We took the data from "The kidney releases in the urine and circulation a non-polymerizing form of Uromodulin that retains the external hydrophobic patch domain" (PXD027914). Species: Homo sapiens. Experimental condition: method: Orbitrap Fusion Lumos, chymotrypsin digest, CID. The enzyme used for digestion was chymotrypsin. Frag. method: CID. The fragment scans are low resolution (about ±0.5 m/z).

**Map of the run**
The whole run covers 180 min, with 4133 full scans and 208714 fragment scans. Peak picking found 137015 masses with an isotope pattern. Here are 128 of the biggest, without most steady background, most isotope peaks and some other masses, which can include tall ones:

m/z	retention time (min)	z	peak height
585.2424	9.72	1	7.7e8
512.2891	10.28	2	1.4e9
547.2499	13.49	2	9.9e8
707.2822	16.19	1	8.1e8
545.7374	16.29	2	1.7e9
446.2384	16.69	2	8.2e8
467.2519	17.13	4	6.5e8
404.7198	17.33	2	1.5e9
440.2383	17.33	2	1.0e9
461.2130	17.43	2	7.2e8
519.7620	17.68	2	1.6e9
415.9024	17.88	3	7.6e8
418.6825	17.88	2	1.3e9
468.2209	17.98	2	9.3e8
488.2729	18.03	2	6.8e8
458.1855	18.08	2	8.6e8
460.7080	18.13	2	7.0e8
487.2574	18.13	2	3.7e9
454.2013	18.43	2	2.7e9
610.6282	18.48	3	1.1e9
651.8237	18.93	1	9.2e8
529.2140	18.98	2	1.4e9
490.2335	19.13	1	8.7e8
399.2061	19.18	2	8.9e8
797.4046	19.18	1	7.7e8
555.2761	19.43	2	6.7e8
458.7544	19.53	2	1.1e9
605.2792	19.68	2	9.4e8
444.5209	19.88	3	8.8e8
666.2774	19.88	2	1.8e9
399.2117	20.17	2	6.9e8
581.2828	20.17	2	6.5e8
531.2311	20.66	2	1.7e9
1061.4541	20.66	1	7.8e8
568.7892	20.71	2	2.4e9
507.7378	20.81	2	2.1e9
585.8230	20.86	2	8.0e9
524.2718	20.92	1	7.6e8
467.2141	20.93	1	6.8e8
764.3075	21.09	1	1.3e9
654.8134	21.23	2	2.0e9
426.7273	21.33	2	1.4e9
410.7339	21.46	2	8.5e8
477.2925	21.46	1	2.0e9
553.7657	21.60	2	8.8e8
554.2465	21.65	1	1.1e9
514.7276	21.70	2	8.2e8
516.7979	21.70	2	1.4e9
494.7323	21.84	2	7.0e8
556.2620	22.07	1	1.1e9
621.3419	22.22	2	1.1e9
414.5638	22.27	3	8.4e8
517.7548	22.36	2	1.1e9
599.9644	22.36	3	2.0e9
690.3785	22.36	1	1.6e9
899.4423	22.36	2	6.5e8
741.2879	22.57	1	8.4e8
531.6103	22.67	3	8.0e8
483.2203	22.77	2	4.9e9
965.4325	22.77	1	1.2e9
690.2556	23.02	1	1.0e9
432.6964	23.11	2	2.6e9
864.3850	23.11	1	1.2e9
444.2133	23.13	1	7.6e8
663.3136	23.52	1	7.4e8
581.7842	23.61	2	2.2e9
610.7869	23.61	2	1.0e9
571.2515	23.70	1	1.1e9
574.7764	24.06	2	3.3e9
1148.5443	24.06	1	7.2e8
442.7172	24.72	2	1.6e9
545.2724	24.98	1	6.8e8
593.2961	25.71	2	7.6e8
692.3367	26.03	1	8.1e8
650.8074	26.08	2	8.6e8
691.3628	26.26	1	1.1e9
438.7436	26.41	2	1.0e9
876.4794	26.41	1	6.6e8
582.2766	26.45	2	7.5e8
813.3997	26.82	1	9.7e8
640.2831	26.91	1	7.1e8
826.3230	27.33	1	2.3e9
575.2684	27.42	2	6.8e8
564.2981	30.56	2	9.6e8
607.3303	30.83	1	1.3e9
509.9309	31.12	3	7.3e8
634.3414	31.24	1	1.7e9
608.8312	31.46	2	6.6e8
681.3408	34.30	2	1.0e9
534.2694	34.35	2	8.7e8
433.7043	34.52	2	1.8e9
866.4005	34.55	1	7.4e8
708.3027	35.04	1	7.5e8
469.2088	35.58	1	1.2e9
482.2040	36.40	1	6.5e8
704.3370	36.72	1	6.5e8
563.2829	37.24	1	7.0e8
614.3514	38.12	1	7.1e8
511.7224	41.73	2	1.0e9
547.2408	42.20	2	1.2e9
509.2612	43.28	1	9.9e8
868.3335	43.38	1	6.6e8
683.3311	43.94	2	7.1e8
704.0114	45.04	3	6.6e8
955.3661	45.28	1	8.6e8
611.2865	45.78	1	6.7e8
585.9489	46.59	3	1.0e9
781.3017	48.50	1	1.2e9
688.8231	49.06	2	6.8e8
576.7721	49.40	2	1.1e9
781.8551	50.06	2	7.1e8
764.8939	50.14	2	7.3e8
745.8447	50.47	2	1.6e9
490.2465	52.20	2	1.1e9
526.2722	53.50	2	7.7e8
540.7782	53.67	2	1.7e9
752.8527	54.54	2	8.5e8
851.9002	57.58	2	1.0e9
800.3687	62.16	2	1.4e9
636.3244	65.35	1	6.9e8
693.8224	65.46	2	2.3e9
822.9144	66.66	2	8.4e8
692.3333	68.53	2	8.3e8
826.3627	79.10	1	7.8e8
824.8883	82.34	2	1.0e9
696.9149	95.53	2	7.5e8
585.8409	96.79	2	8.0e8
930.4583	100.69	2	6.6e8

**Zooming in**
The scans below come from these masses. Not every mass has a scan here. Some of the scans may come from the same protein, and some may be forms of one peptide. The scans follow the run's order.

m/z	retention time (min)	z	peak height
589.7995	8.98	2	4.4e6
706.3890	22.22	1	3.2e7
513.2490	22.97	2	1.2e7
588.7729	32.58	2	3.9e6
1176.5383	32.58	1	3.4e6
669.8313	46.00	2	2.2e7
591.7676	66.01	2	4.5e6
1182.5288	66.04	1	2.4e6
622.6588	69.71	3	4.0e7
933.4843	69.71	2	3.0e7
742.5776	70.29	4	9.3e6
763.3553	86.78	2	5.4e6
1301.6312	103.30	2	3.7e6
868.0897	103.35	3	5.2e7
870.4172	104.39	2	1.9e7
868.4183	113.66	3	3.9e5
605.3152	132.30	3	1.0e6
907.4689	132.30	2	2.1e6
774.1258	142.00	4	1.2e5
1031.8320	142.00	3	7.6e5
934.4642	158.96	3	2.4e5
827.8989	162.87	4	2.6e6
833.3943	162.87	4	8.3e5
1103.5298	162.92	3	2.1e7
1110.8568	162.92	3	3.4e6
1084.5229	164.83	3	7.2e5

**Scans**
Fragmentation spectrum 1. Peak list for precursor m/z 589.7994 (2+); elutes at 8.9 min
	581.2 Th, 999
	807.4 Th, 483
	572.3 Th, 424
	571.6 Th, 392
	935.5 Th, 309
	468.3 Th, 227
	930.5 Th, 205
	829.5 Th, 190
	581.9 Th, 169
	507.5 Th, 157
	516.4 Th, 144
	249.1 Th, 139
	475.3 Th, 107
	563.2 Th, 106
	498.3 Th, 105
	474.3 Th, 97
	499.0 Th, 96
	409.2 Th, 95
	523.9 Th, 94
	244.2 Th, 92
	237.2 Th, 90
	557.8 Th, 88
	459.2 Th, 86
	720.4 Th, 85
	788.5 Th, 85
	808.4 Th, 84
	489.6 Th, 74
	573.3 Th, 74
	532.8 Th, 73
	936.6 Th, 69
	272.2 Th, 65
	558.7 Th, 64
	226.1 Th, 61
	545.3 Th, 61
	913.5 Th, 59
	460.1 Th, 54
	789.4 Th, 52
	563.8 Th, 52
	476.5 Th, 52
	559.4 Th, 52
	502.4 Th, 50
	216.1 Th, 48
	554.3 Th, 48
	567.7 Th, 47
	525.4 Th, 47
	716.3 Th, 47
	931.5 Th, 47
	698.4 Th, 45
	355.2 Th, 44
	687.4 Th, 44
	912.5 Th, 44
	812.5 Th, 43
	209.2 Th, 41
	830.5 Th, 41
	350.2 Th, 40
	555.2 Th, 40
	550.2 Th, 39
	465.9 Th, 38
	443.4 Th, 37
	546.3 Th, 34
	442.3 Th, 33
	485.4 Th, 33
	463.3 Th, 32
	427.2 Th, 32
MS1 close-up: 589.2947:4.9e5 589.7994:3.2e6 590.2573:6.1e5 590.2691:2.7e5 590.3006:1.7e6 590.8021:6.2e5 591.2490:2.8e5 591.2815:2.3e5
Ions assigned: 249.1 -> y2 +TE | 350.2 -> y3 +T | 463.3 -> y4 +L | 720.4 -> y6 +KE | 807.4 -> y7 +S | 935.5 -> y8 +K | 468.3 -> y8²⁺ | 532.8 -> y9²⁺ +E | 244.2 -> b2 +NE | 459.2 -> b4 +KS | 716.3 -> b6 +KE | 829.5 -> b7 +L | 930.5 -> b8 +T | 516.4 -> b9²⁺ +T | 523.9 -> y9-H2O²⁺ | 226.1 -> b2-H2O | 355.2 -> b3-NH3 | 442.3 -> b4-NH3 | 698.4 -> b6-H2O | 812.5 -> b7-NH3 | 912.5 -> b8-H2O | 913.5 -> b8-NH3 | 216.1 -> a2 | 581.2 -> p-H2O²⁺ | 808.4 -> y7+i | 830.5 -> b7+i | 931.5 -> b8+i | 936.6 -> y8+i
Proposed peptides:
1. NEKSKELTTE: 0.99
Source protein: Keratin, type I cytoskeletal 10 (KRT10, P13645) (or a close relative), a common contaminant

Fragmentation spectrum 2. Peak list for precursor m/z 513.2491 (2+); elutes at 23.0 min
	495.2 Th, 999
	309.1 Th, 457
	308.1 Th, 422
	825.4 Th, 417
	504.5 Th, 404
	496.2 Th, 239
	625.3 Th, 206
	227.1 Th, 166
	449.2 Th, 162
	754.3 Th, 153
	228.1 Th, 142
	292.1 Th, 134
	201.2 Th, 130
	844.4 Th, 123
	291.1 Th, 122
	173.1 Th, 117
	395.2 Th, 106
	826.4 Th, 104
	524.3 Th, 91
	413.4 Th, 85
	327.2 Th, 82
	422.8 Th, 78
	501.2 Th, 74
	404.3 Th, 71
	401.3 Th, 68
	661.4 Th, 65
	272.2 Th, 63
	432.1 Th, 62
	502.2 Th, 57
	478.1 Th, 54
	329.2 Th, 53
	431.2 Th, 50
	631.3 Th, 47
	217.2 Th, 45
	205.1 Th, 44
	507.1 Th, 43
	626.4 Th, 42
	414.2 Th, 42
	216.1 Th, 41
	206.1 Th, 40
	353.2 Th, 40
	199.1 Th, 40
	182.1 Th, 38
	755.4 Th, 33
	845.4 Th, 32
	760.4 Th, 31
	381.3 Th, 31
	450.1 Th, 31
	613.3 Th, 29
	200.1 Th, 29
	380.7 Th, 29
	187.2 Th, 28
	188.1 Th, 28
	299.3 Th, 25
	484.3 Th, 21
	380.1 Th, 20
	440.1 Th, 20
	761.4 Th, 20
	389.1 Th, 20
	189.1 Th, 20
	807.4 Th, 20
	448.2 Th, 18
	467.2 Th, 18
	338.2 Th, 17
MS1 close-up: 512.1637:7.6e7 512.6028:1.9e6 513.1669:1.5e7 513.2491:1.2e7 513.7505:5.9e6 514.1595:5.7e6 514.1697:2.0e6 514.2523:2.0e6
Ions assigned: 182.1 -> y1 +Y | 338.2 -> y2 +R | 395.2 -> y3 +G | 524.3 -> y4 +E | 625.3 -> y5 +T | 754.3 -> y6 +E | 825.4 -> y7 +A | 413.4 -> y7²⁺ | 201.2 -> b2 +SL | 272.2 -> b3 +A | 401.3 -> b4 +E | 631.3 -> b6 +TE | 844.4 -> b8 +GR | 807.4 -> y7-H2O | 484.3 -> b5-H2O | 613.3 -> b6-H2O | 173.1 -> a2 | 504.5 -> p-H2O²⁺ | 626.4 -> y5+i | 755.4 -> y6+i | 845.4 -> b8+i
Proposed peptides:
1. SLAETEGRY: 0.99
Source protein: Keratin, type I cytoskeletal 10 (KRT10, P13645) (or a close relative), a common contaminant

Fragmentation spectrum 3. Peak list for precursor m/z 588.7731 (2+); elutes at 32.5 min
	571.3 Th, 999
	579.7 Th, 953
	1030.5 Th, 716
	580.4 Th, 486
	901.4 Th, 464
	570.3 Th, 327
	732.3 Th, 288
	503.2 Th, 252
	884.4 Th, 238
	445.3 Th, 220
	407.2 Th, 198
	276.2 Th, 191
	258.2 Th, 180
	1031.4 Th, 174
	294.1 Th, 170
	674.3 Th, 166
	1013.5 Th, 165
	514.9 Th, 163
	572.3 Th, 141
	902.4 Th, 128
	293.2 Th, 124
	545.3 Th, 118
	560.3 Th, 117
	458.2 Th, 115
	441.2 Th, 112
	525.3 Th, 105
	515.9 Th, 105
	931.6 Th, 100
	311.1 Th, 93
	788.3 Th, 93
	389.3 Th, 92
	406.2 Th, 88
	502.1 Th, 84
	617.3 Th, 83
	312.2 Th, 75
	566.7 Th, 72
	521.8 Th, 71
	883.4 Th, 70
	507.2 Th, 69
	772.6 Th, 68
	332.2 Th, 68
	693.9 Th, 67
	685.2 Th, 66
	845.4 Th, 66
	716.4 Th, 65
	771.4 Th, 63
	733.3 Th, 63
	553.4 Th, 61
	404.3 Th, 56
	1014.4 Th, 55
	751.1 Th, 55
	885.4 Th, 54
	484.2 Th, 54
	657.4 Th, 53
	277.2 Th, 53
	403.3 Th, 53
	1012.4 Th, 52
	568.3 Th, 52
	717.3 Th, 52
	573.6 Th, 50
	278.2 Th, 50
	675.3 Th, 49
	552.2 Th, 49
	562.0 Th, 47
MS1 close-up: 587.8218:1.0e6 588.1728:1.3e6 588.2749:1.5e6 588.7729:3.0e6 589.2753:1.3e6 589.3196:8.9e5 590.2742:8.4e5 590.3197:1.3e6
Ions assigned: 276.2 -> y2 +EQ | 389.3 -> y3 +I | 503.2 -> y4 +N | 617.3 -> y5 +N | 732.3 -> y6 +D | 845.4 -> y7 +I | 332.2 -> b3 +TTE | 445.3 -> b4 +I | 560.3 -> b5 +D | 674.3 -> b6 +N | 788.3 -> b7 +N | 901.4 -> b8 +I | 1030.5 -> b9 +E | 258.2 -> y2-H2O | 657.4 -> b6-NH3 | 771.4 -> b7-NH3 | 883.4 -> b8-H2O | 884.4 -> b8-NH3 | 1012.4 -> b9-H2O | 1013.5 -> b9-NH3 | 579.7 -> p-H2O²⁺ | 675.3 -> b6+i | 733.3 -> y6+i | 885.4 -> b8-NH3+i | 902.4 -> b8+i | 1014.4 -> b9-NH3+i | 1031.4 -> b9+i
Proposed peptides:
1. TTEIDNNIEQ: 0.99
Source protein: Keratin, type I cytoskeletal 10 (KRT10, P13645) (or a close relative), a common contaminant

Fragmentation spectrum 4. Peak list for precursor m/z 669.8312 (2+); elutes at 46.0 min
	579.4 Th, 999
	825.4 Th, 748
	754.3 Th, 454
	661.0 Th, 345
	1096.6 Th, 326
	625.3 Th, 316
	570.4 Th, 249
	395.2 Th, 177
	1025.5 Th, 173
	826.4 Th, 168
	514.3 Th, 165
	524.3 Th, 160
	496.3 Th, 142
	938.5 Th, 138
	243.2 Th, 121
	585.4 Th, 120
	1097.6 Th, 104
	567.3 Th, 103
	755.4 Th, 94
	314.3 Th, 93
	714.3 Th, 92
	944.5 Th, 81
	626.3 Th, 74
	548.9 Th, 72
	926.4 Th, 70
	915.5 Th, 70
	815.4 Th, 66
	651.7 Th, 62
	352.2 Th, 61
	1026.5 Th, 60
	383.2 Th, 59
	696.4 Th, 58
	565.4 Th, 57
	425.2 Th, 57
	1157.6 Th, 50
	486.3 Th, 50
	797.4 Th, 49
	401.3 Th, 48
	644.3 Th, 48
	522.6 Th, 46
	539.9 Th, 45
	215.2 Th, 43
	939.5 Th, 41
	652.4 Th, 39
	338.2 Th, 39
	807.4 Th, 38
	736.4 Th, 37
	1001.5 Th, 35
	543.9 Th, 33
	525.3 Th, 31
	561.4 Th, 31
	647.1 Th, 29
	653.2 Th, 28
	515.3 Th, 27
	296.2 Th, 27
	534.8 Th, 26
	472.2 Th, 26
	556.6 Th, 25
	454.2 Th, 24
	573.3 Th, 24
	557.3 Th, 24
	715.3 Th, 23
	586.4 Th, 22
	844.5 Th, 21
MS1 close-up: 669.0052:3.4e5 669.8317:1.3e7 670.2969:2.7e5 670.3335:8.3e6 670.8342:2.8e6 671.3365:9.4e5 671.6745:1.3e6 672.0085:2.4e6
Against scan 2, this peptide measures about 313.16 Da heavier. Shared peaks include that scan's y2, y3, y4, y5, y6 and y7. Shifted by that mass: scan 2's b2 to 514.3 (b5 here), b3 to 585.4 (b6 here), b4 to 714.3 (b7 here), b6 to 944.5 (b9 here), b8 to 1157.6 (b11 here).
Ions assigned: 338.2 -> y2 +RY | 395.2 -> y3 +G | 524.3 -> y4 +E | 625.3 -> y5 +T | 754.3 -> y6 +E | 825.4 -> y7 +A | 938.5 -> y8 +L | 1025.5 -> y9 +S | 1096.6 -> y10 +A | 548.9 -> y10²⁺ | 243.2 -> b2 +LE | 314.3 -> b3 +A | 401.3 -> b4 +S | 514.3 -> b5 +L | 585.4 -> b6 +A | 714.3 -> b7 +E | 815.4 -> b8 +T | 944.5 -> b9 +E | 1001.5 -> b10 +G | 1157.6 -> b11 +R | 579.4 -> b11²⁺ | 736.4 -> y6-H2O | 807.4 -> y7-H2O | 296.2 -> b3-H2O | 383.2 -> b4-H2O | 496.3 -> b5-H2O | 567.3 -> b6-H2O | 696.4 -> b7-H2O | 797.4 -> b8-H2O | 926.4 -> b9-H2O | 570.4 -> b11-H2O²⁺ | 215.2 -> a2 | 486.3 -> a5 | 557.3 -> a6 | 661.0 -> p-H2O²⁺ | 515.3 -> b5+i | 525.3 -> y4+i | 586.4 -> b6+i | 626.3 -> y5+i | 715.3 -> b7+i | 755.4 -> y6+i | 826.4 -> y7+i | 939.5 -> y8+i | 1026.5 -> y9+i | 1097.6 -> y10+i
Proposed peptides:
1. LEASLAETEGRY: 0.99
Source protein: Keratin, type I cytoskeletal 10 (KRT10, P13645) (or a close relative), a common contaminant

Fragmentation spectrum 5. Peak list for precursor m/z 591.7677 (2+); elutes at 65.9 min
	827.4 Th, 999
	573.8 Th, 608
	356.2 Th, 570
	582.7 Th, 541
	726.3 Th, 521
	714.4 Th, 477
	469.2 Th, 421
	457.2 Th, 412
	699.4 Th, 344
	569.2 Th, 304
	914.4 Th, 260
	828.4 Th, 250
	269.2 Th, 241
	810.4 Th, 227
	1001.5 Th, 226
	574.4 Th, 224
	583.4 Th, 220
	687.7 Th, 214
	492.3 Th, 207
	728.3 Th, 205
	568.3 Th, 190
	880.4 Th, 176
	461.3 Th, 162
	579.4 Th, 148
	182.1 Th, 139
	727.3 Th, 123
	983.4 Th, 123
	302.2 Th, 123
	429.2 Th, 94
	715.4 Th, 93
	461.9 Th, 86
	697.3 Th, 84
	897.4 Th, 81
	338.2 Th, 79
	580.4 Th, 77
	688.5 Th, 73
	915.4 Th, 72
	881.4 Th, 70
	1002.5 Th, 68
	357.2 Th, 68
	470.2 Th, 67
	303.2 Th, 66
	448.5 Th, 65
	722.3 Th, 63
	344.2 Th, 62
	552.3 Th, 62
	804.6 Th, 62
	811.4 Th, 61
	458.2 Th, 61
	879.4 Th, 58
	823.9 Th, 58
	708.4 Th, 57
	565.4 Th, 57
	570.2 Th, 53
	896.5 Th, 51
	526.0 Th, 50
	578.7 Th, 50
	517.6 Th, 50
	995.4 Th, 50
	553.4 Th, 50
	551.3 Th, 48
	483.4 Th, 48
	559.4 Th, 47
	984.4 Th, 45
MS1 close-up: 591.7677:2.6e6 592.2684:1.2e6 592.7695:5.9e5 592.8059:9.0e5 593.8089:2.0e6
Ions assigned: 182.1 -> y1 +Y | 269.2 -> y2 +S | 356.2 -> y3 +S | 469.2 -> y4 +I | 726.3 -> y6 +EQ | 344.2 -> b3 +DNN | 457.2 -> b4 +I | 714.4 -> b6 +EQ | 827.4 -> b7 +I | 914.4 -> b8 +S | 1001.5 -> b9 +S | 338.2 -> y3-H2O | 579.4 -> y5-H2O | 708.4 -> y6-H2O | 568.3 -> b5-H2O | 569.2 -> b5-NH3 | 697.3 -> b6-NH3 | 810.4 -> b7-NH3 | 896.5 -> b8-H2O | 897.4 -> b8-NH3 | 983.4 -> b9-H2O | 429.2 -> a4 | 582.7 -> p-H2O²⁺ | 357.2 -> y3+i | 458.2 -> b4+i | 470.2 -> y4+i | 570.2 -> b5-NH3+i | 715.4 -> b6+i | 727.3 -> y6+i | 811.4 -> b7-NH3+i | 828.4 -> b7+i | 915.4 -> b8+i | 1002.5 -> b9+i
Proposed peptides:
1. DNNIEQISSY: 0.99
Source protein: Keratin, type I cytoskeletal 10 (KRT10, P13645) (or a close relative), a common contaminant

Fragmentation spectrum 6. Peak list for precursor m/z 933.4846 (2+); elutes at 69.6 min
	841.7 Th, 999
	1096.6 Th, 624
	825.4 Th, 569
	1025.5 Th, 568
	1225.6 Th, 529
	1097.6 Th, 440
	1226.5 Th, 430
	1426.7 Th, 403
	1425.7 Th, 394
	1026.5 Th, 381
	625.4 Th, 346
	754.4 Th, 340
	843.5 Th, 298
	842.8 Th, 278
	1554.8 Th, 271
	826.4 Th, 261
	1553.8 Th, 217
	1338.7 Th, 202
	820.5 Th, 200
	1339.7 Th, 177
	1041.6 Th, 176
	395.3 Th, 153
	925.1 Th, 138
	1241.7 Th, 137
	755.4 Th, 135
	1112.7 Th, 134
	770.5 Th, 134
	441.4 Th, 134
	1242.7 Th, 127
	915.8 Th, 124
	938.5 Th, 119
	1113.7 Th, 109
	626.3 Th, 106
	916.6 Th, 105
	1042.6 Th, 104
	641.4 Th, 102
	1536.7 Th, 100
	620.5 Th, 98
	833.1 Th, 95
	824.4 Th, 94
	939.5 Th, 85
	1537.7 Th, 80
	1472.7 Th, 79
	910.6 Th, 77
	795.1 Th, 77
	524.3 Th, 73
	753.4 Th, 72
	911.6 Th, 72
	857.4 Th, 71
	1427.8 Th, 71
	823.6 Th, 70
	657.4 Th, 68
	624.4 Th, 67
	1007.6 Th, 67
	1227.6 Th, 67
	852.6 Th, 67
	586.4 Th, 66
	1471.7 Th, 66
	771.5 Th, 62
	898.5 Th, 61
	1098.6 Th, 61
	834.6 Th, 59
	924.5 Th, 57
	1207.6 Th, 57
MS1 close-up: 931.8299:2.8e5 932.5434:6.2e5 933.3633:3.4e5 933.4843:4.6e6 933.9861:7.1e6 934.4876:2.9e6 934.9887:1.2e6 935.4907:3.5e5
Relative to scan 4, this peptide measures about 527.31 Da heavier. Recurring here: scan 4's y3, y4, y5, y6, y7, y8, y9 and y10. Shifted by that mass: scan 4's b2 to 770.5 (b7 here), b5 to 1041.6 (b10 here), b6 to 1112.7 (b11 here), b7 to 1241.7 (b12 here), b9 to 1471.7 (b14 here).
Ions assigned: 395.3 -> y3 +GRY | 524.3 -> y4 +E | 625.4 -> y5 +T | 754.4 -> y6 +E | 825.4 -> y7 +A | 938.5 -> y8 +L | 1025.5 -> y9 +S | 1096.6 -> y10 +A | 1225.6 -> y11 +E | 1338.7 -> y12 +L | 1425.7 -> y13 +S | 1553.8 -> y14 +Q | 841.7 -> y15²⁺ +K | 441.4 -> b4 | 641.4 -> b6 +SL | 770.5 -> b7 +E | 1041.6 -> b10 +ASL | 1112.7 -> b11 +A | 1241.7 -> b12 +E | 1471.7 -> b14 +TE | 1007.6 -> y9-H2O | 1207.6 -> y11-H2O | 1536.7 -> y14-NH3 | 624.4 -> b6-NH3 | 753.4 -> b7-NH3 | 823.6 -> b8-H2O | 824.4 -> b8-NH3 | 910.6 -> b9-H2O | 924.5 -> p-H2O²⁺ | 626.3 -> y5+i | 755.4 -> y6+i | 771.5 -> b7+i | 826.4 -> y7+i | 939.5 -> y8+i | 1026.5 -> y9+i | 1042.6 -> b10+i | 1097.6 -> y10+i | 1113.7 -> b11+i | 1226.5 -> y11+i | 1242.7 -> b12+i | 1339.7 -> y12+i | 1426.7 -> y13+i | 1537.7 -> y14-NH3+i
Proposed peptides:
1. ALKQSLEASLAETEGRY: 0.99
Source protein: Keratin, type I cytoskeletal 10 (KRT10, P13645) (or a close relative), a common contaminant

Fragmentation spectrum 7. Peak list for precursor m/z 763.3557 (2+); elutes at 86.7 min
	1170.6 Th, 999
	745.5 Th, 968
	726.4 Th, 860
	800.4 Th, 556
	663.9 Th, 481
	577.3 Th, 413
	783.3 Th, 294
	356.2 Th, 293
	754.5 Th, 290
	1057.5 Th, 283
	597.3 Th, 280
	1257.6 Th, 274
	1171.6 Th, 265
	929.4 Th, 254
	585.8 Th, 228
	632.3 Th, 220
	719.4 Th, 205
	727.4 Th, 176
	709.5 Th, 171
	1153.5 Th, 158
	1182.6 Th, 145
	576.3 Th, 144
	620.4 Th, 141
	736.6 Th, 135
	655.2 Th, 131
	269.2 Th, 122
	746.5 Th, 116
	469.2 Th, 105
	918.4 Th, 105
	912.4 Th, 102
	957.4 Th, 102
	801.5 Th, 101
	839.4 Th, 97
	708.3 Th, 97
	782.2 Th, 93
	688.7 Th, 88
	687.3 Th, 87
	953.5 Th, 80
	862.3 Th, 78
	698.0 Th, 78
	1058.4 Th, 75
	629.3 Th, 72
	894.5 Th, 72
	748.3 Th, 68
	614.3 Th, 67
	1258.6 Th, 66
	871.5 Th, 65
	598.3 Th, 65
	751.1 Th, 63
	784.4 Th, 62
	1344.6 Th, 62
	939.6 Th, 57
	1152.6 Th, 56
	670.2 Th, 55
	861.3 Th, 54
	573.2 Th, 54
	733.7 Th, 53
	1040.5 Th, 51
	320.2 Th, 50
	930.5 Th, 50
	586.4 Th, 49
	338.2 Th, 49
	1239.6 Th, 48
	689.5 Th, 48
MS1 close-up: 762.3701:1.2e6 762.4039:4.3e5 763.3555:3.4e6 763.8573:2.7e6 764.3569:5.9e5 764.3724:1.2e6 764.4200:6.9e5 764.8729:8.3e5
Against scan 5, the neutral mass is about 343.18 Da heavier. Recurring here: scan 5's y2, y3, y4 and y6. Moved by the same mass: scan 5's b3 to 687.3 (b6 here), b4 to 800.4 (b7 here), b6 to 1057.5 (b9 here), b7 to 1170.6 (b10 here), b8 to 1257.6 (b11 here).
Ions assigned: 269.2 -> y2 +SY | 356.2 -> y3 +S | 469.2 -> y4 +I | 597.3 -> y5 +Q | 726.4 -> y6 +E | 839.4 -> y7 +I | 953.5 -> y8 +N | 1182.6 -> y10 +DN | 573.2 -> b5 | 687.3 -> b6 +N | 800.4 -> b7 +I | 929.4 -> b8 +E | 1057.5 -> b9 +Q | 1170.6 -> b10 +I | 1257.6 -> b11 +S | 1344.6 -> b12 +S | 338.2 -> y3-H2O | 708.3 -> y6-H2O | 670.2 -> b6-NH3 | 783.3 -> b7-NH3 | 912.4 -> b8-NH3 | 1040.5 -> b9-NH3 | 1152.6 -> b10-H2O | 1153.5 -> b10-NH3 | 1239.6 -> b11-H2O | 754.5 -> p-H2O²⁺ | 598.3 -> y5+i | 727.4 -> y6+i | 784.4 -> b7-NH3+i | 801.5 -> b7+i | 930.5 -> b8+i | 1058.4 -> b9+i | 1171.6 -> b10+i | 1258.6 -> b11+i
Proposed peptides:
1. TEIDNNIEQISSY: 0.99
Source protein: Keratin, type I cytoskeletal 10 (KRT10, P13645) (or a close relative), a common contaminant

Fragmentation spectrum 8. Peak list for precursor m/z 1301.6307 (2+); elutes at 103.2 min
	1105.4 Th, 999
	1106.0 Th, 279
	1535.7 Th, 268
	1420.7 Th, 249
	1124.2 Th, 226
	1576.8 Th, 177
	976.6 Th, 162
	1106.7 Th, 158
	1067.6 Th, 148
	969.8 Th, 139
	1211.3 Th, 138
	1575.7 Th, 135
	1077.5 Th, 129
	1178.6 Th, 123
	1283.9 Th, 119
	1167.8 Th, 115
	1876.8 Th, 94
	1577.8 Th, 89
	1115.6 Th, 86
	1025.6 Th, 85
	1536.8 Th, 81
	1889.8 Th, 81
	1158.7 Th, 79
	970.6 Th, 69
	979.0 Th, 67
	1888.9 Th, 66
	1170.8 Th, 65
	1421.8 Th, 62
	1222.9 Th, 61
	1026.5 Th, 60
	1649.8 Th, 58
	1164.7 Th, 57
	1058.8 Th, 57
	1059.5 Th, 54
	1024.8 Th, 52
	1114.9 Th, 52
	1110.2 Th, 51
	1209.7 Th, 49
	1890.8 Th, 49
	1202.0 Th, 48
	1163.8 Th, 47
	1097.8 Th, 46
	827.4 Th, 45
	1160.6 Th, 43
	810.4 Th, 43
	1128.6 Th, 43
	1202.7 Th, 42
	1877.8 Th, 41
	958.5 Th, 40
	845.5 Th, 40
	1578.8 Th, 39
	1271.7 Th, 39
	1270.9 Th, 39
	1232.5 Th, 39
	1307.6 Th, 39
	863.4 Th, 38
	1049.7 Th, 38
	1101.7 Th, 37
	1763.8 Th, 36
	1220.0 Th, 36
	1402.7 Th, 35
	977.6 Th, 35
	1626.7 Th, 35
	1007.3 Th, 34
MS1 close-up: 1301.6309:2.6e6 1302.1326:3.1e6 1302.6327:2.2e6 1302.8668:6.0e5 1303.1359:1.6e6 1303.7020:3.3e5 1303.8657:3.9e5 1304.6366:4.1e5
Compared with scan 7, this peptide measures about 1076.55 Da heavier. Shifted by that mass: scan 7's b5 to 1649.8 (b14 here), b6 to 1763.8 (b15 here), b7 to 1876.8 (b16 here).
Ions assigned: 1067.6 -> y9 | 1626.7 -> y14 | 1106.7 -> y19²⁺ | 863.4 -> b7 | 976.6 -> b8 +L | 1077.5 -> b9 +T | 1178.6 -> b10 +T | 1307.6 -> b11 +E | 1420.7 -> b12 +I | 1535.7 -> b13 +D | 1649.8 -> b14 +N | 1763.8 -> b15 +N | 1876.8 -> b16 +I | 1124.2 -> b19²⁺ +EQI | 1167.8 -> b20²⁺ +S | 1211.3 -> b21²⁺ +S | 845.5 -> b7-H2O | 958.5 -> b8-H2O | 1059.5 -> b9-H2O | 1160.6 -> b10-H2O | 1402.7 -> b12-H2O | 977.6 -> b8+i | 1421.8 -> b12+i | 1536.8 -> b13+i | 1877.8 -> b16+i
Proposed peptides:
1. FNEKSKELTTEIDNNIEQISSY: 0.99
Source protein: Keratin, type I cytoskeletal 10 (KRT10, P13645) (or a close relative), a common contaminant

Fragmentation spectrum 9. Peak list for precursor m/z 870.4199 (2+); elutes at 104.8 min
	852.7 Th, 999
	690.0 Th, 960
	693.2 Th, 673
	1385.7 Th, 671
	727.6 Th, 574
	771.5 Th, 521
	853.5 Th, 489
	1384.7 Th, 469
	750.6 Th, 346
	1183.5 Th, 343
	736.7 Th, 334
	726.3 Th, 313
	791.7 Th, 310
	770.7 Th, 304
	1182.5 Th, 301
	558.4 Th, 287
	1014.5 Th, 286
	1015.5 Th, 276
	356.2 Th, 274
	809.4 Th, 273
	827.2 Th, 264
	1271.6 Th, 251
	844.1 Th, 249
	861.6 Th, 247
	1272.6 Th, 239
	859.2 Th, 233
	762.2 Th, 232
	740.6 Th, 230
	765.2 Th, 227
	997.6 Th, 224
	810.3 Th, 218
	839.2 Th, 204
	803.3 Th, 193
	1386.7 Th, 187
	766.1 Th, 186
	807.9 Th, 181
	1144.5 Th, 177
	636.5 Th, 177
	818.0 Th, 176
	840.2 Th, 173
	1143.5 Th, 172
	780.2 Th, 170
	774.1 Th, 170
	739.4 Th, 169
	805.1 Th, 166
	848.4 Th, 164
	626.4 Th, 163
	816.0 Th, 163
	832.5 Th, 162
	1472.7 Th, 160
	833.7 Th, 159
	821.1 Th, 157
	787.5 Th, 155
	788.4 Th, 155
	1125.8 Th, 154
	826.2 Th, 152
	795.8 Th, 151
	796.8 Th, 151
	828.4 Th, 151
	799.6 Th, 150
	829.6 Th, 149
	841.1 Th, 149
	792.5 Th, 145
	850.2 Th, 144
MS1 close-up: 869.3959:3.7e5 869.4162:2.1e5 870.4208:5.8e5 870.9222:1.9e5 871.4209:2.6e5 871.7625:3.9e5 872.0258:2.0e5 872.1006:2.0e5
Compared with scan 7, the neutral mass is about 214.13 Da heavier. Shared peaks include that scan's y3, y6 and y10. Moved by the same mass: that scan's b5 to 787.5 (b7 here), b7 to 1014.5 (b9 here), b8 to 1143.5 (b10 here), b9 to 1271.6 (b11 here), b10 to 1384.7 (b12 here).
Ions assigned: 356.2 -> y3 +SSY | 726.3 -> y6 +EQI | 1182.5 -> y10 | 558.4 -> b5 | 787.5 -> b7 +DN | 1014.5 -> b9 +NI | 1143.5 -> b10 +E | 1271.6 -> b11 +Q | 1384.7 -> b12 +I | 997.6 -> b9-NH3 | 861.6 -> p-H2O²⁺ | 1272.6 -> b11+i
Proposed peptides:
1. LTTEIDNNIEQISSY: 0.99
Source protein: Keratin, type I cytoskeletal 10 (KRT10, P13645) (or a close relative), a common contaminant

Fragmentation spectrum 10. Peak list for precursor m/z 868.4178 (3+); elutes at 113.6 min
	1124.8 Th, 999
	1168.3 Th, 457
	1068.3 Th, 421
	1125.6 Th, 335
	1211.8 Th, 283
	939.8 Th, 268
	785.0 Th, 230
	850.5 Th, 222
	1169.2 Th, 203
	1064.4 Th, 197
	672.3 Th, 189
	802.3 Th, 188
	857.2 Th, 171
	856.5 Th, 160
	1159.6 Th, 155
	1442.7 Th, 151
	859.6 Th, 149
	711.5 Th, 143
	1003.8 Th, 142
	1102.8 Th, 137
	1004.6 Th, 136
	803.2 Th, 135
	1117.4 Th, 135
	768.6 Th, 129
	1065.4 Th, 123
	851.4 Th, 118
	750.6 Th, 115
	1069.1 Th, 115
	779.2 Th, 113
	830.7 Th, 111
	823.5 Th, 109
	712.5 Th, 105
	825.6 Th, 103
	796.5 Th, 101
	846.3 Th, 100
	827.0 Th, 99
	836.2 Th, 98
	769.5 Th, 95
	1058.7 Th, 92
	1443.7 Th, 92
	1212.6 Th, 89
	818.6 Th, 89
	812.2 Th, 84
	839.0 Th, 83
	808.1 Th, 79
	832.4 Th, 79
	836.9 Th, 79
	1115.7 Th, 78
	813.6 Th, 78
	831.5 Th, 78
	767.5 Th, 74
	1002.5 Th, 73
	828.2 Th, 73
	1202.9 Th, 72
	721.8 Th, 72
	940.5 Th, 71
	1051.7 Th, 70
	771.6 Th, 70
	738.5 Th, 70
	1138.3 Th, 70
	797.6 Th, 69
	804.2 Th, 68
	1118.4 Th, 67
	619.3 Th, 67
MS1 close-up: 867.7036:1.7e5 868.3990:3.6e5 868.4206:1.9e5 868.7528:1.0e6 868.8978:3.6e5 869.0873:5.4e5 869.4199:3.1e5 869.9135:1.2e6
Ions assigned: 711.5 -> b12²⁺ | 939.8 -> b16²⁺ | 1068.3 -> b18²⁺ +EQ | 1124.8 -> b19²⁺ +I | 1168.3 -> b20²⁺ +S | 1211.8 -> b21²⁺ +S | 1115.7 -> b19-H2O²⁺
Proposed peptides:
1. FN[Deamidated]EKSKELTTEIDNNIEQISSY: 0.70
Source protein: Keratin, type I cytoskeletal 10 (KRT10, P13645) (or a close relative), a common contaminant, if the peptide is right

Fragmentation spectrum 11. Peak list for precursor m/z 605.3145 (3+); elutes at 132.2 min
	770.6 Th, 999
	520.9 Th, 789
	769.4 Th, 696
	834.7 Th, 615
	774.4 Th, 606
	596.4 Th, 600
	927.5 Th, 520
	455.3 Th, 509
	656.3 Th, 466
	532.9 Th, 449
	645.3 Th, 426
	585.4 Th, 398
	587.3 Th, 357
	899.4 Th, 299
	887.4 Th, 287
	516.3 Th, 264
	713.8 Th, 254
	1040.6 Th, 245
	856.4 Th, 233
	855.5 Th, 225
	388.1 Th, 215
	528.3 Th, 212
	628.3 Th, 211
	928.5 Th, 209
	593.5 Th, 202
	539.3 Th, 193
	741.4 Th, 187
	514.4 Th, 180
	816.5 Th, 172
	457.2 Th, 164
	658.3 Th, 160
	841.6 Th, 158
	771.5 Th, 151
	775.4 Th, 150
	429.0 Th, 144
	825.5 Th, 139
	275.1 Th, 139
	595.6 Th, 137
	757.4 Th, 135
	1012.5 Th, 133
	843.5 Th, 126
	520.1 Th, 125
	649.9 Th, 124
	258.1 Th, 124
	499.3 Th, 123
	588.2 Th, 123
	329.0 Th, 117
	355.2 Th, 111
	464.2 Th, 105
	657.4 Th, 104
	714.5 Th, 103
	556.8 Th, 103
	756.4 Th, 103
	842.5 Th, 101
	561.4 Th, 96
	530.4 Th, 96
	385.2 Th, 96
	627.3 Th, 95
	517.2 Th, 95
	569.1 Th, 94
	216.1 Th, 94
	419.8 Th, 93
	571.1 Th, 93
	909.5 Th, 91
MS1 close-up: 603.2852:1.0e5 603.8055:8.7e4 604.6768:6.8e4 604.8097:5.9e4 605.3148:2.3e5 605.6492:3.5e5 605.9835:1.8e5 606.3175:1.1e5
Ions assigned: 275.1 -> y2 +QQ | 388.1 -> y3 +L | 516.3 -> y4 +Q | 645.3 -> y5 +E | 774.4 -> y6 +E | 887.4 -> y7 +L | 216.1 -> b2 +SQ | 457.2 -> b4 +IQ | 528.3 -> b5 +A | 656.3 -> b6 +Q | 769.4 -> b7 +I | 856.4 -> b8 +S | 429.0 -> b8²⁺ | 927.5 -> b9 +A | 464.2 -> b9²⁺ | 1040.6 -> b10 +L | 520.9 -> b10²⁺ | 585.4 -> b11²⁺ +E | 649.9 -> b12²⁺ +E | 713.8 -> b13²⁺ +Q | 770.6 -> b14²⁺ +L | 834.7 -> b15²⁺ +Q | 258.1 -> y2-NH3 | 627.3 -> y5-H2O | 757.4 -> y6-NH3 | 419.8 -> b8-H2O²⁺ | 909.5 -> b9-H2O | 455.3 -> b9-H2O²⁺ | 741.4 -> a7 | 628.3 -> y5-NH3 or a6 | 517.2 -> y4+i | 657.4 -> b6+i | 775.4 -> y6+i | 928.5 -> b9+i
Proposed peptides:
1. SQIQAQISALEEQLQQ: 0.99
Source protein: Keratin, type I cytoskeletal 10 (KRT10, P13645) (or a close relative), a common contaminant

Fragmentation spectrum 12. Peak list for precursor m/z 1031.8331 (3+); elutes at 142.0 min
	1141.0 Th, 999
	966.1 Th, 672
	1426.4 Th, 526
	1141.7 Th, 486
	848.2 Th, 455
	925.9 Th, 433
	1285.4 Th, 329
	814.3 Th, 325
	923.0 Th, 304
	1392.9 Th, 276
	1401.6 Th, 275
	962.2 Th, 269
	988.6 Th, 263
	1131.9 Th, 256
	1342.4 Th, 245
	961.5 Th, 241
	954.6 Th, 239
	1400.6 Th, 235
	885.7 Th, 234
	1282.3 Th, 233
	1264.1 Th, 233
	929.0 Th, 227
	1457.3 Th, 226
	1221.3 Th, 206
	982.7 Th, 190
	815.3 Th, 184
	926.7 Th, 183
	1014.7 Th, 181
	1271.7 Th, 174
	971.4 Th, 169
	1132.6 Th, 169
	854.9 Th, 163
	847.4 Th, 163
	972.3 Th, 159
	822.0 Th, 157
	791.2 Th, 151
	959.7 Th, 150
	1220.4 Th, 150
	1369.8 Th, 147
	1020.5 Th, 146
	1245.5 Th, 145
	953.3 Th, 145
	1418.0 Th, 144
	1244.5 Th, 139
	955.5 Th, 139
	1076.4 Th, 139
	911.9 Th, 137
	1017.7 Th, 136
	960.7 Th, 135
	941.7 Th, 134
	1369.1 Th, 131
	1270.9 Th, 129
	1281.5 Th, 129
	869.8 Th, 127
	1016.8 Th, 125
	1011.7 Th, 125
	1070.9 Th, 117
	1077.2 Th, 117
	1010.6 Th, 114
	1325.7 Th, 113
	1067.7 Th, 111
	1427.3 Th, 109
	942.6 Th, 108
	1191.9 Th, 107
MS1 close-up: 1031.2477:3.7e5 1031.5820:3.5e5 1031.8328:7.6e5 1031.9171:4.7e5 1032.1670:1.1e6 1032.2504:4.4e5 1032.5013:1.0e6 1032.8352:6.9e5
Ions assigned: 814.3 -> y6 | 1244.5 -> y10 | 1400.6 -> y11 +R | 885.7 -> y14²⁺ +QQI | 1270.9 -> y21²⁺ | 1426.4 -> y24²⁺ +AQI | 954.6 -> b9 | 791.2 -> b14²⁺ | 847.4 -> b15²⁺ +I | 925.9 -> b16²⁺ +R | 1076.4 -> b19²⁺ +AET | 1141.0 -> b20²⁺ +E | 815.3 -> y6+i | 955.5 -> b9+i
Proposed peptides:
1. IQAQISALEEQLQQIRAETEC[Carbamidomethyl]QNTEY: 0.85
Source protein: Keratin, type I cytoskeletal 10 (KRT10, P13645) (or a close relative), a common contaminant

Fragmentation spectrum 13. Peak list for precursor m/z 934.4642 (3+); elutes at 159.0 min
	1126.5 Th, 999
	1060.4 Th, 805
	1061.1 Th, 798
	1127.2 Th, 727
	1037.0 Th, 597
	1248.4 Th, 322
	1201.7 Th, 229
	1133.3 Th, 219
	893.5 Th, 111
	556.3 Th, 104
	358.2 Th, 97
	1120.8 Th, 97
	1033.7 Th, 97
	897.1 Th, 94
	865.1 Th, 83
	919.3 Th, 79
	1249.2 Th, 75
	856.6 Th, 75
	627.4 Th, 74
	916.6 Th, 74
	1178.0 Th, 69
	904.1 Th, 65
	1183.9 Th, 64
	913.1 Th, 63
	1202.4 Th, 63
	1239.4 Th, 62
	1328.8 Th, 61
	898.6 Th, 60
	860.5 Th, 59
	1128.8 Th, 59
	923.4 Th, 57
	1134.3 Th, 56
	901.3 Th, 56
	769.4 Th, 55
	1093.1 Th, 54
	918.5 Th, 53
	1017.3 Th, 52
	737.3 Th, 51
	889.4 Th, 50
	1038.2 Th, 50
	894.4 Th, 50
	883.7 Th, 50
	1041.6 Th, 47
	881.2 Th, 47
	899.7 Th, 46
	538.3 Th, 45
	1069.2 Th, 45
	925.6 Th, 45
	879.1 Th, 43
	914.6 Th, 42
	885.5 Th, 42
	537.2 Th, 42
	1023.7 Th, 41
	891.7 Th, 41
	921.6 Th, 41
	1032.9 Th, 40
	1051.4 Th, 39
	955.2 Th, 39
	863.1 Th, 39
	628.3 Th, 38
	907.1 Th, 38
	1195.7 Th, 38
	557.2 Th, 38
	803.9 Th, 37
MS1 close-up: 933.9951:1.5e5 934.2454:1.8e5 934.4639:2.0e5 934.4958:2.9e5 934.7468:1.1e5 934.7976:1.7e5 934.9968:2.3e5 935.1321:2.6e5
Ions assigned: 537.2 -> y4 | 737.3 -> y6 +AE | 893.5 -> y7 +R | 769.4 -> b7 | 856.6 -> b8 +S | 898.6 -> b16²⁺ | 1133.3 -> b20²⁺ | 1248.4 -> b22²⁺ +TE | 894.4 -> y7+i
Proposed peptides:
1. SQIQAQISALEEQLQQIRAETEC[Carbamidomethyl]Q: 0.75
Source protein: Keratin, type I cytoskeletal 10 (KRT10, P13645) (or a close relative), a common contaminant, if the peptide is right

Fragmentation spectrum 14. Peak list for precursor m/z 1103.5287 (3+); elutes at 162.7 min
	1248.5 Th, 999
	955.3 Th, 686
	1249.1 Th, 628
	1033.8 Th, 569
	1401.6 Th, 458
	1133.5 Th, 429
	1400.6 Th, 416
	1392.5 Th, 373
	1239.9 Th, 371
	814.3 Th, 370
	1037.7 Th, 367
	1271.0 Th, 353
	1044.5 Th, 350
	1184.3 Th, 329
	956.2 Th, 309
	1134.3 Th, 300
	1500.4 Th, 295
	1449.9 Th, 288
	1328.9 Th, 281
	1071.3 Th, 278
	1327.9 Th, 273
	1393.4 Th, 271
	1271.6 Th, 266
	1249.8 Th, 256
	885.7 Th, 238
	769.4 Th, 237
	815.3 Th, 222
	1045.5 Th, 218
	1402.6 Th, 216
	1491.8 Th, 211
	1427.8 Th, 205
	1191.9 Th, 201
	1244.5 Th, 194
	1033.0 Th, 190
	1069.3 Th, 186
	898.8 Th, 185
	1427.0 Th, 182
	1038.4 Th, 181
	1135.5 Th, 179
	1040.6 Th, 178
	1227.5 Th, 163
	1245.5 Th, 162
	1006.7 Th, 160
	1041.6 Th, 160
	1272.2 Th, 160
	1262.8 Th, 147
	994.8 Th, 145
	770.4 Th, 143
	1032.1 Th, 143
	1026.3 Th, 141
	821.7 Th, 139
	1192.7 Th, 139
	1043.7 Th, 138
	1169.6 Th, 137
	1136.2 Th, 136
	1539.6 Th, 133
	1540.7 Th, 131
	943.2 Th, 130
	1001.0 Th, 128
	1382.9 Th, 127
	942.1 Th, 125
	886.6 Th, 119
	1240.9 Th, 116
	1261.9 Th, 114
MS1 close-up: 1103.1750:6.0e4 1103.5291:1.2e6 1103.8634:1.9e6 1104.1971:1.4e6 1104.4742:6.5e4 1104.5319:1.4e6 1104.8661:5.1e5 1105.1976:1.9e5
Compared with scan 12, the neutral mass is about 215.09 Da heavier. Recurring here: that scan's y6, y10, y11, y14²⁺ and y21²⁺. Shifted by that mass, divided by the ion's charge: scan 12's b9 to 1169.6 (b11 here), b14²⁺ to 898.8 (b16²⁺ here), b15²⁺ to 955.3 (b17²⁺ here), b16²⁺ to 1033.0 (b18²⁺ here), b20²⁺ to 1248.5 (b22²⁺ here).
Ions assigned: 814.3 -> y6 | 943.2 -> y7 +E | 1044.5 -> y8 +T | 1244.5 -> y10 +AE | 1400.6 -> y11 +R | 885.7 -> y14²⁺ +QQI | 942.1 -> y15²⁺ +L | 1191.9 -> y19²⁺ | 1271.0 -> y21²⁺ +SA | 769.4 -> b7 | 1040.6 -> b10 +SAL | 1169.6 -> b11 +E | 1539.6 -> b14 +EQL | 898.8 -> b16²⁺ +QQ | 955.3 -> b17²⁺ +I | 1033.0 -> b18²⁺ +R | 1133.5 -> b20²⁺ +AE | 1248.5 -> b22²⁺ +TE | 1392.5 -> b24²⁺ +C[Carbamidomethyl]Q | 1227.5 -> y20²⁺ or y10-NH3 | 1427.0 -> y24²⁺ or b13 | 815.3 -> y6+i | 1045.5 -> y8+i | 1245.5 -> y10+i | 1401.6 -> y11+i | 1540.7 -> b14+i
Proposed peptides:
1. SQIQAQISALEEQLQQIRAETEC[Carbamidomethyl]QNTEY: 0.99
Source protein: Keratin, type I cytoskeletal 10 (KRT10, P13645) (or a close relative), a common contaminant

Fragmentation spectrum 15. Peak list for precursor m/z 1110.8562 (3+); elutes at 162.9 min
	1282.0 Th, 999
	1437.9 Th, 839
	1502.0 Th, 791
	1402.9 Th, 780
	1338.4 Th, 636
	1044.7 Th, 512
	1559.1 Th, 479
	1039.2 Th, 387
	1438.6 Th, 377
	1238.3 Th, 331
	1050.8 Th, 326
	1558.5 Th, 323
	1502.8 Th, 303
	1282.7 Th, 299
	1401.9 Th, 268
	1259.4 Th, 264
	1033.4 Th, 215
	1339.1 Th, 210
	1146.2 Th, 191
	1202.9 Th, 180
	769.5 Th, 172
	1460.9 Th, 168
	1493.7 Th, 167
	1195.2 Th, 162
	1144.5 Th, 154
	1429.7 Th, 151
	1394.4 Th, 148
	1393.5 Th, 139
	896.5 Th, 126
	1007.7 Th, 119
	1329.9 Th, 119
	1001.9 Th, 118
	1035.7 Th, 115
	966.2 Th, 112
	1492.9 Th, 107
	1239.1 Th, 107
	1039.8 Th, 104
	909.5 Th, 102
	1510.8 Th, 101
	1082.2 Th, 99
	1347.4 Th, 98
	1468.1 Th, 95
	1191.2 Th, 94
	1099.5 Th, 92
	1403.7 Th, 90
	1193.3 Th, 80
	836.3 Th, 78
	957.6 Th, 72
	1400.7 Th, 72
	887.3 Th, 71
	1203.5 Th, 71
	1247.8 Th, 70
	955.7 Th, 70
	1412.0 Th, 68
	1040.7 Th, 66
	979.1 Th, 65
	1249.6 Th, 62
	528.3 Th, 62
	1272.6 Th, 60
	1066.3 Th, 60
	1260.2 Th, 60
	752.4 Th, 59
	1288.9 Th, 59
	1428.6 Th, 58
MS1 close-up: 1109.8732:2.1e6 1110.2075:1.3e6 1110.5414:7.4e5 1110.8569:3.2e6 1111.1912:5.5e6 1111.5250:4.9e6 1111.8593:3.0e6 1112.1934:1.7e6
Relative to scan 14, this peptide measures about 21.98 Da heavier. Shared peaks include scan 14's b7, b18²⁺ and y8. Moved by the same mass, divided by the ion's charge: scan 14's b20²⁺ to 1144.5, b22²⁺ to 1259.4, y14²⁺ to 896.5, y19²⁺ to 1202.9, y21²⁺ to 1282.0.
Ions assigned: 1044.7 -> y8 | 896.5 -> y14²⁺ | 1146.2 -> y18²⁺ | 1202.9 -> y19²⁺ +L | 1238.3 -> y20²⁺ +A | 1282.0 -> y21²⁺ +S | 1338.4 -> y22²⁺ +I | 1437.9 -> y24²⁺ +AQ | 1502.0 -> y25²⁺ +Q | 1558.5 -> y26²⁺ +I | 528.3 -> b5 | 769.5 -> b7 +QI | 1033.4 -> b18²⁺ | 1144.5 -> b20²⁺ +AE[Cation:Na] | 1259.4 -> b22²⁺ +TE | 1339.1 -> b23²⁺ +C[Carbamidomethyl] | 1510.8 -> b26²⁺ +QNT | 887.3 -> y14-H2O²⁺ | 1272.6 -> y21-H2O²⁺ | 1428.6 -> y24-H2O²⁺ | 1492.9 -> y25-H2O²⁺ | 752.4 -> b7-NH3 | 909.5 -> b9-H2O | 1394.4 -> b24-H2O²⁺
Proposed peptides:
1. SQIQAQISALEEQLQQIRAETEC[Carbamidomethyl]QNTEY with a sodium ion in place of a proton (+21.982 Da); the site is not settled: 0.90
Source protein: Keratin, type I cytoskeletal 10 (KRT10, P13645) (or a close relative), a common contaminant

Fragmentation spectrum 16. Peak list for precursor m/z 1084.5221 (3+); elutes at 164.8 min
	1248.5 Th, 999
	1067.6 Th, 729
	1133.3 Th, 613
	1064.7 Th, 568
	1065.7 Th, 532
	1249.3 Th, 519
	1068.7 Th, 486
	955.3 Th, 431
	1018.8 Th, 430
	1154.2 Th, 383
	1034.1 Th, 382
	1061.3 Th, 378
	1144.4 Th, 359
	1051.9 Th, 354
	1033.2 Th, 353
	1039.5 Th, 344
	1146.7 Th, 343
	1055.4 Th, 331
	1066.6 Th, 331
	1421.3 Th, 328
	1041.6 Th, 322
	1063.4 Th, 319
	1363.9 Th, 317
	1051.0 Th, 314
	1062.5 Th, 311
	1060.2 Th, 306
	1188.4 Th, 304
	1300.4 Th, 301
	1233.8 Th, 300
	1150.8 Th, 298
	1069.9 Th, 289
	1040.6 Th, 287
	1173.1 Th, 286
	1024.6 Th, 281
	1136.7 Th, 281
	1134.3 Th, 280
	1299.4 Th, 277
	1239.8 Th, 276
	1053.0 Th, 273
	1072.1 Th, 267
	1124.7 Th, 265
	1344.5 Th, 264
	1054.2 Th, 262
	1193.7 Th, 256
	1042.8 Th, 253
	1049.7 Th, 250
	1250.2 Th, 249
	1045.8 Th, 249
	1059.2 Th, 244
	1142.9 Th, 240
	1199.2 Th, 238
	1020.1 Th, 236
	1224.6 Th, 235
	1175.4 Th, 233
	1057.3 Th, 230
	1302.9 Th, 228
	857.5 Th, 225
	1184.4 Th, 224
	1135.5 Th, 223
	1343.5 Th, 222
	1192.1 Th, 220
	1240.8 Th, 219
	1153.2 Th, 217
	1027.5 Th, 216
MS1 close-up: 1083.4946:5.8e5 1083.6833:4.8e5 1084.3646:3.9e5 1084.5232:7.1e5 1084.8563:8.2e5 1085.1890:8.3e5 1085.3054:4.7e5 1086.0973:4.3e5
Ions assigned: 1343.5 -> y11 | 955.3 -> b17²⁺ | 1033.2 -> b18²⁺ +R | 1133.3 -> b20²⁺ +AE | 1248.5 -> b22²⁺ +TE | 1363.9 -> b24²⁺ +CQ
Proposed peptides:
1. SQIQAQISALEEQLQQIRAETECQNTEY: 0.40
Source protein: Keratin, type I cytoskeletal 10 (KRT10, P13645) (or a close relative), a common contaminant, if the peptide is right

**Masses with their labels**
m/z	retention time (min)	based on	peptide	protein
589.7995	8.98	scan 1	NEKSKELTTE	KRT10 (or a close relative), a contaminant
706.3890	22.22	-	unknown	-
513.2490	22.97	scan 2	SLAETEGRY	KRT10 (or a close relative), a contaminant
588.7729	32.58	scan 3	TTEIDNNIEQ	KRT10 (or a close relative), a contaminant
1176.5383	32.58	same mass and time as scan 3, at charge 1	TTEIDNNIEQ	KRT10 (or a close relative), a contaminant
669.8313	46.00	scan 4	LEASLAETEGRY	KRT10 (or a close relative), a contaminant
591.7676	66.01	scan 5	DNNIEQISSY	KRT10 (or a close relative), a contaminant
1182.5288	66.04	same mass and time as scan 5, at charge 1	DNNIEQISSY	KRT10 (or a close relative), a contaminant
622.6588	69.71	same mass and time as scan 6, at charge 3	ALKQSLEASLAETEGRY	KRT10 (or a close relative), a contaminant
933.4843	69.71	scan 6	ALKQSLEASLAETEGRY	KRT10 (or a close relative), a contaminant
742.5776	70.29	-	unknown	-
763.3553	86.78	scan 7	TEIDNNIEQISSY	KRT10 (or a close relative), a contaminant
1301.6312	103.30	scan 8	FNEKSKELTTEIDNNIEQISSY	KRT10 (or a close relative), a contaminant
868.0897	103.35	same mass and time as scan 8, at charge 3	FNEKSKELTTEIDNNIEQISSY	KRT10 (or a close relative), a contaminant
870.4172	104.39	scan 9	LTTEIDNNIEQISSY	KRT10 (or a close relative), a contaminant
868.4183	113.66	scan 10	FN[Deamidated]EKSKELTTEIDNNIEQISSY (uncertain)	KRT10 (or a close relative), a contaminant, if the peptide is right
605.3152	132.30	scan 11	SQIQAQISALEEQLQQ	KRT10 (or a close relative), a contaminant
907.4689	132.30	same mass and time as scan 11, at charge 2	SQIQAQISALEEQLQQ	KRT10 (or a close relative), a contaminant
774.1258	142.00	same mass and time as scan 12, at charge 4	IQAQISALEEQLQQIRAETEC[Carbamidomethyl]QNTEY	KRT10 (or a close relative), a contaminant
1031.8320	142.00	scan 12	IQAQISALEEQLQQIRAETEC[Carbamidomethyl]QNTEY	KRT10 (or a close relative), a contaminant
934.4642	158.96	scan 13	SQIQAQISALEEQLQQIRAETEC[Carbamidomethyl]Q (uncertain)	KRT10 (or a close relative), a contaminant, if the peptide is right
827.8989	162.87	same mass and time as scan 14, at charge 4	SQIQAQISALEEQLQQIRAETEC[Carbamidomethyl]QNTEY	KRT10 (or a close relative), a contaminant
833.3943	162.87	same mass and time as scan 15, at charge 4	SQIQAQISALEEQLQQIRAETEC[Carbamidomethyl]QNTEY + a sodium ion in place of a proton (+21.982 Da) (site open)	KRT10 (or a close relative), a contaminant
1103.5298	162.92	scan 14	SQIQAQISALEEQLQQIRAETEC[Carbamidomethyl]QNTEY	KRT10 (or a close relative), a contaminant
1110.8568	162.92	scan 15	SQIQAQISALEEQLQQIRAETEC[Carbamidomethyl]QNTEY + a sodium ion in place of a proton (+21.982 Da) (site open)	KRT10 (or a close relative), a contaminant
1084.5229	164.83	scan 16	SQIQAQISALEEQLQQIRAETECQNTEY (only a guess)	KRT10 (or a close relative), a contaminant, if the peptide is right

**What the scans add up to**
- Scans 1, 2, 3, 4, 5, 6, 7, 8, 9, 11, 12, 14 and 15: 12 peptides of Keratin, type I cytoskeletal 10 (KRT10, P13645), a common contaminant. These scans cover residues 340-361, 384-400 and 405-432 of its 584 residues. Scans 10, 13 and 16 may belong here too.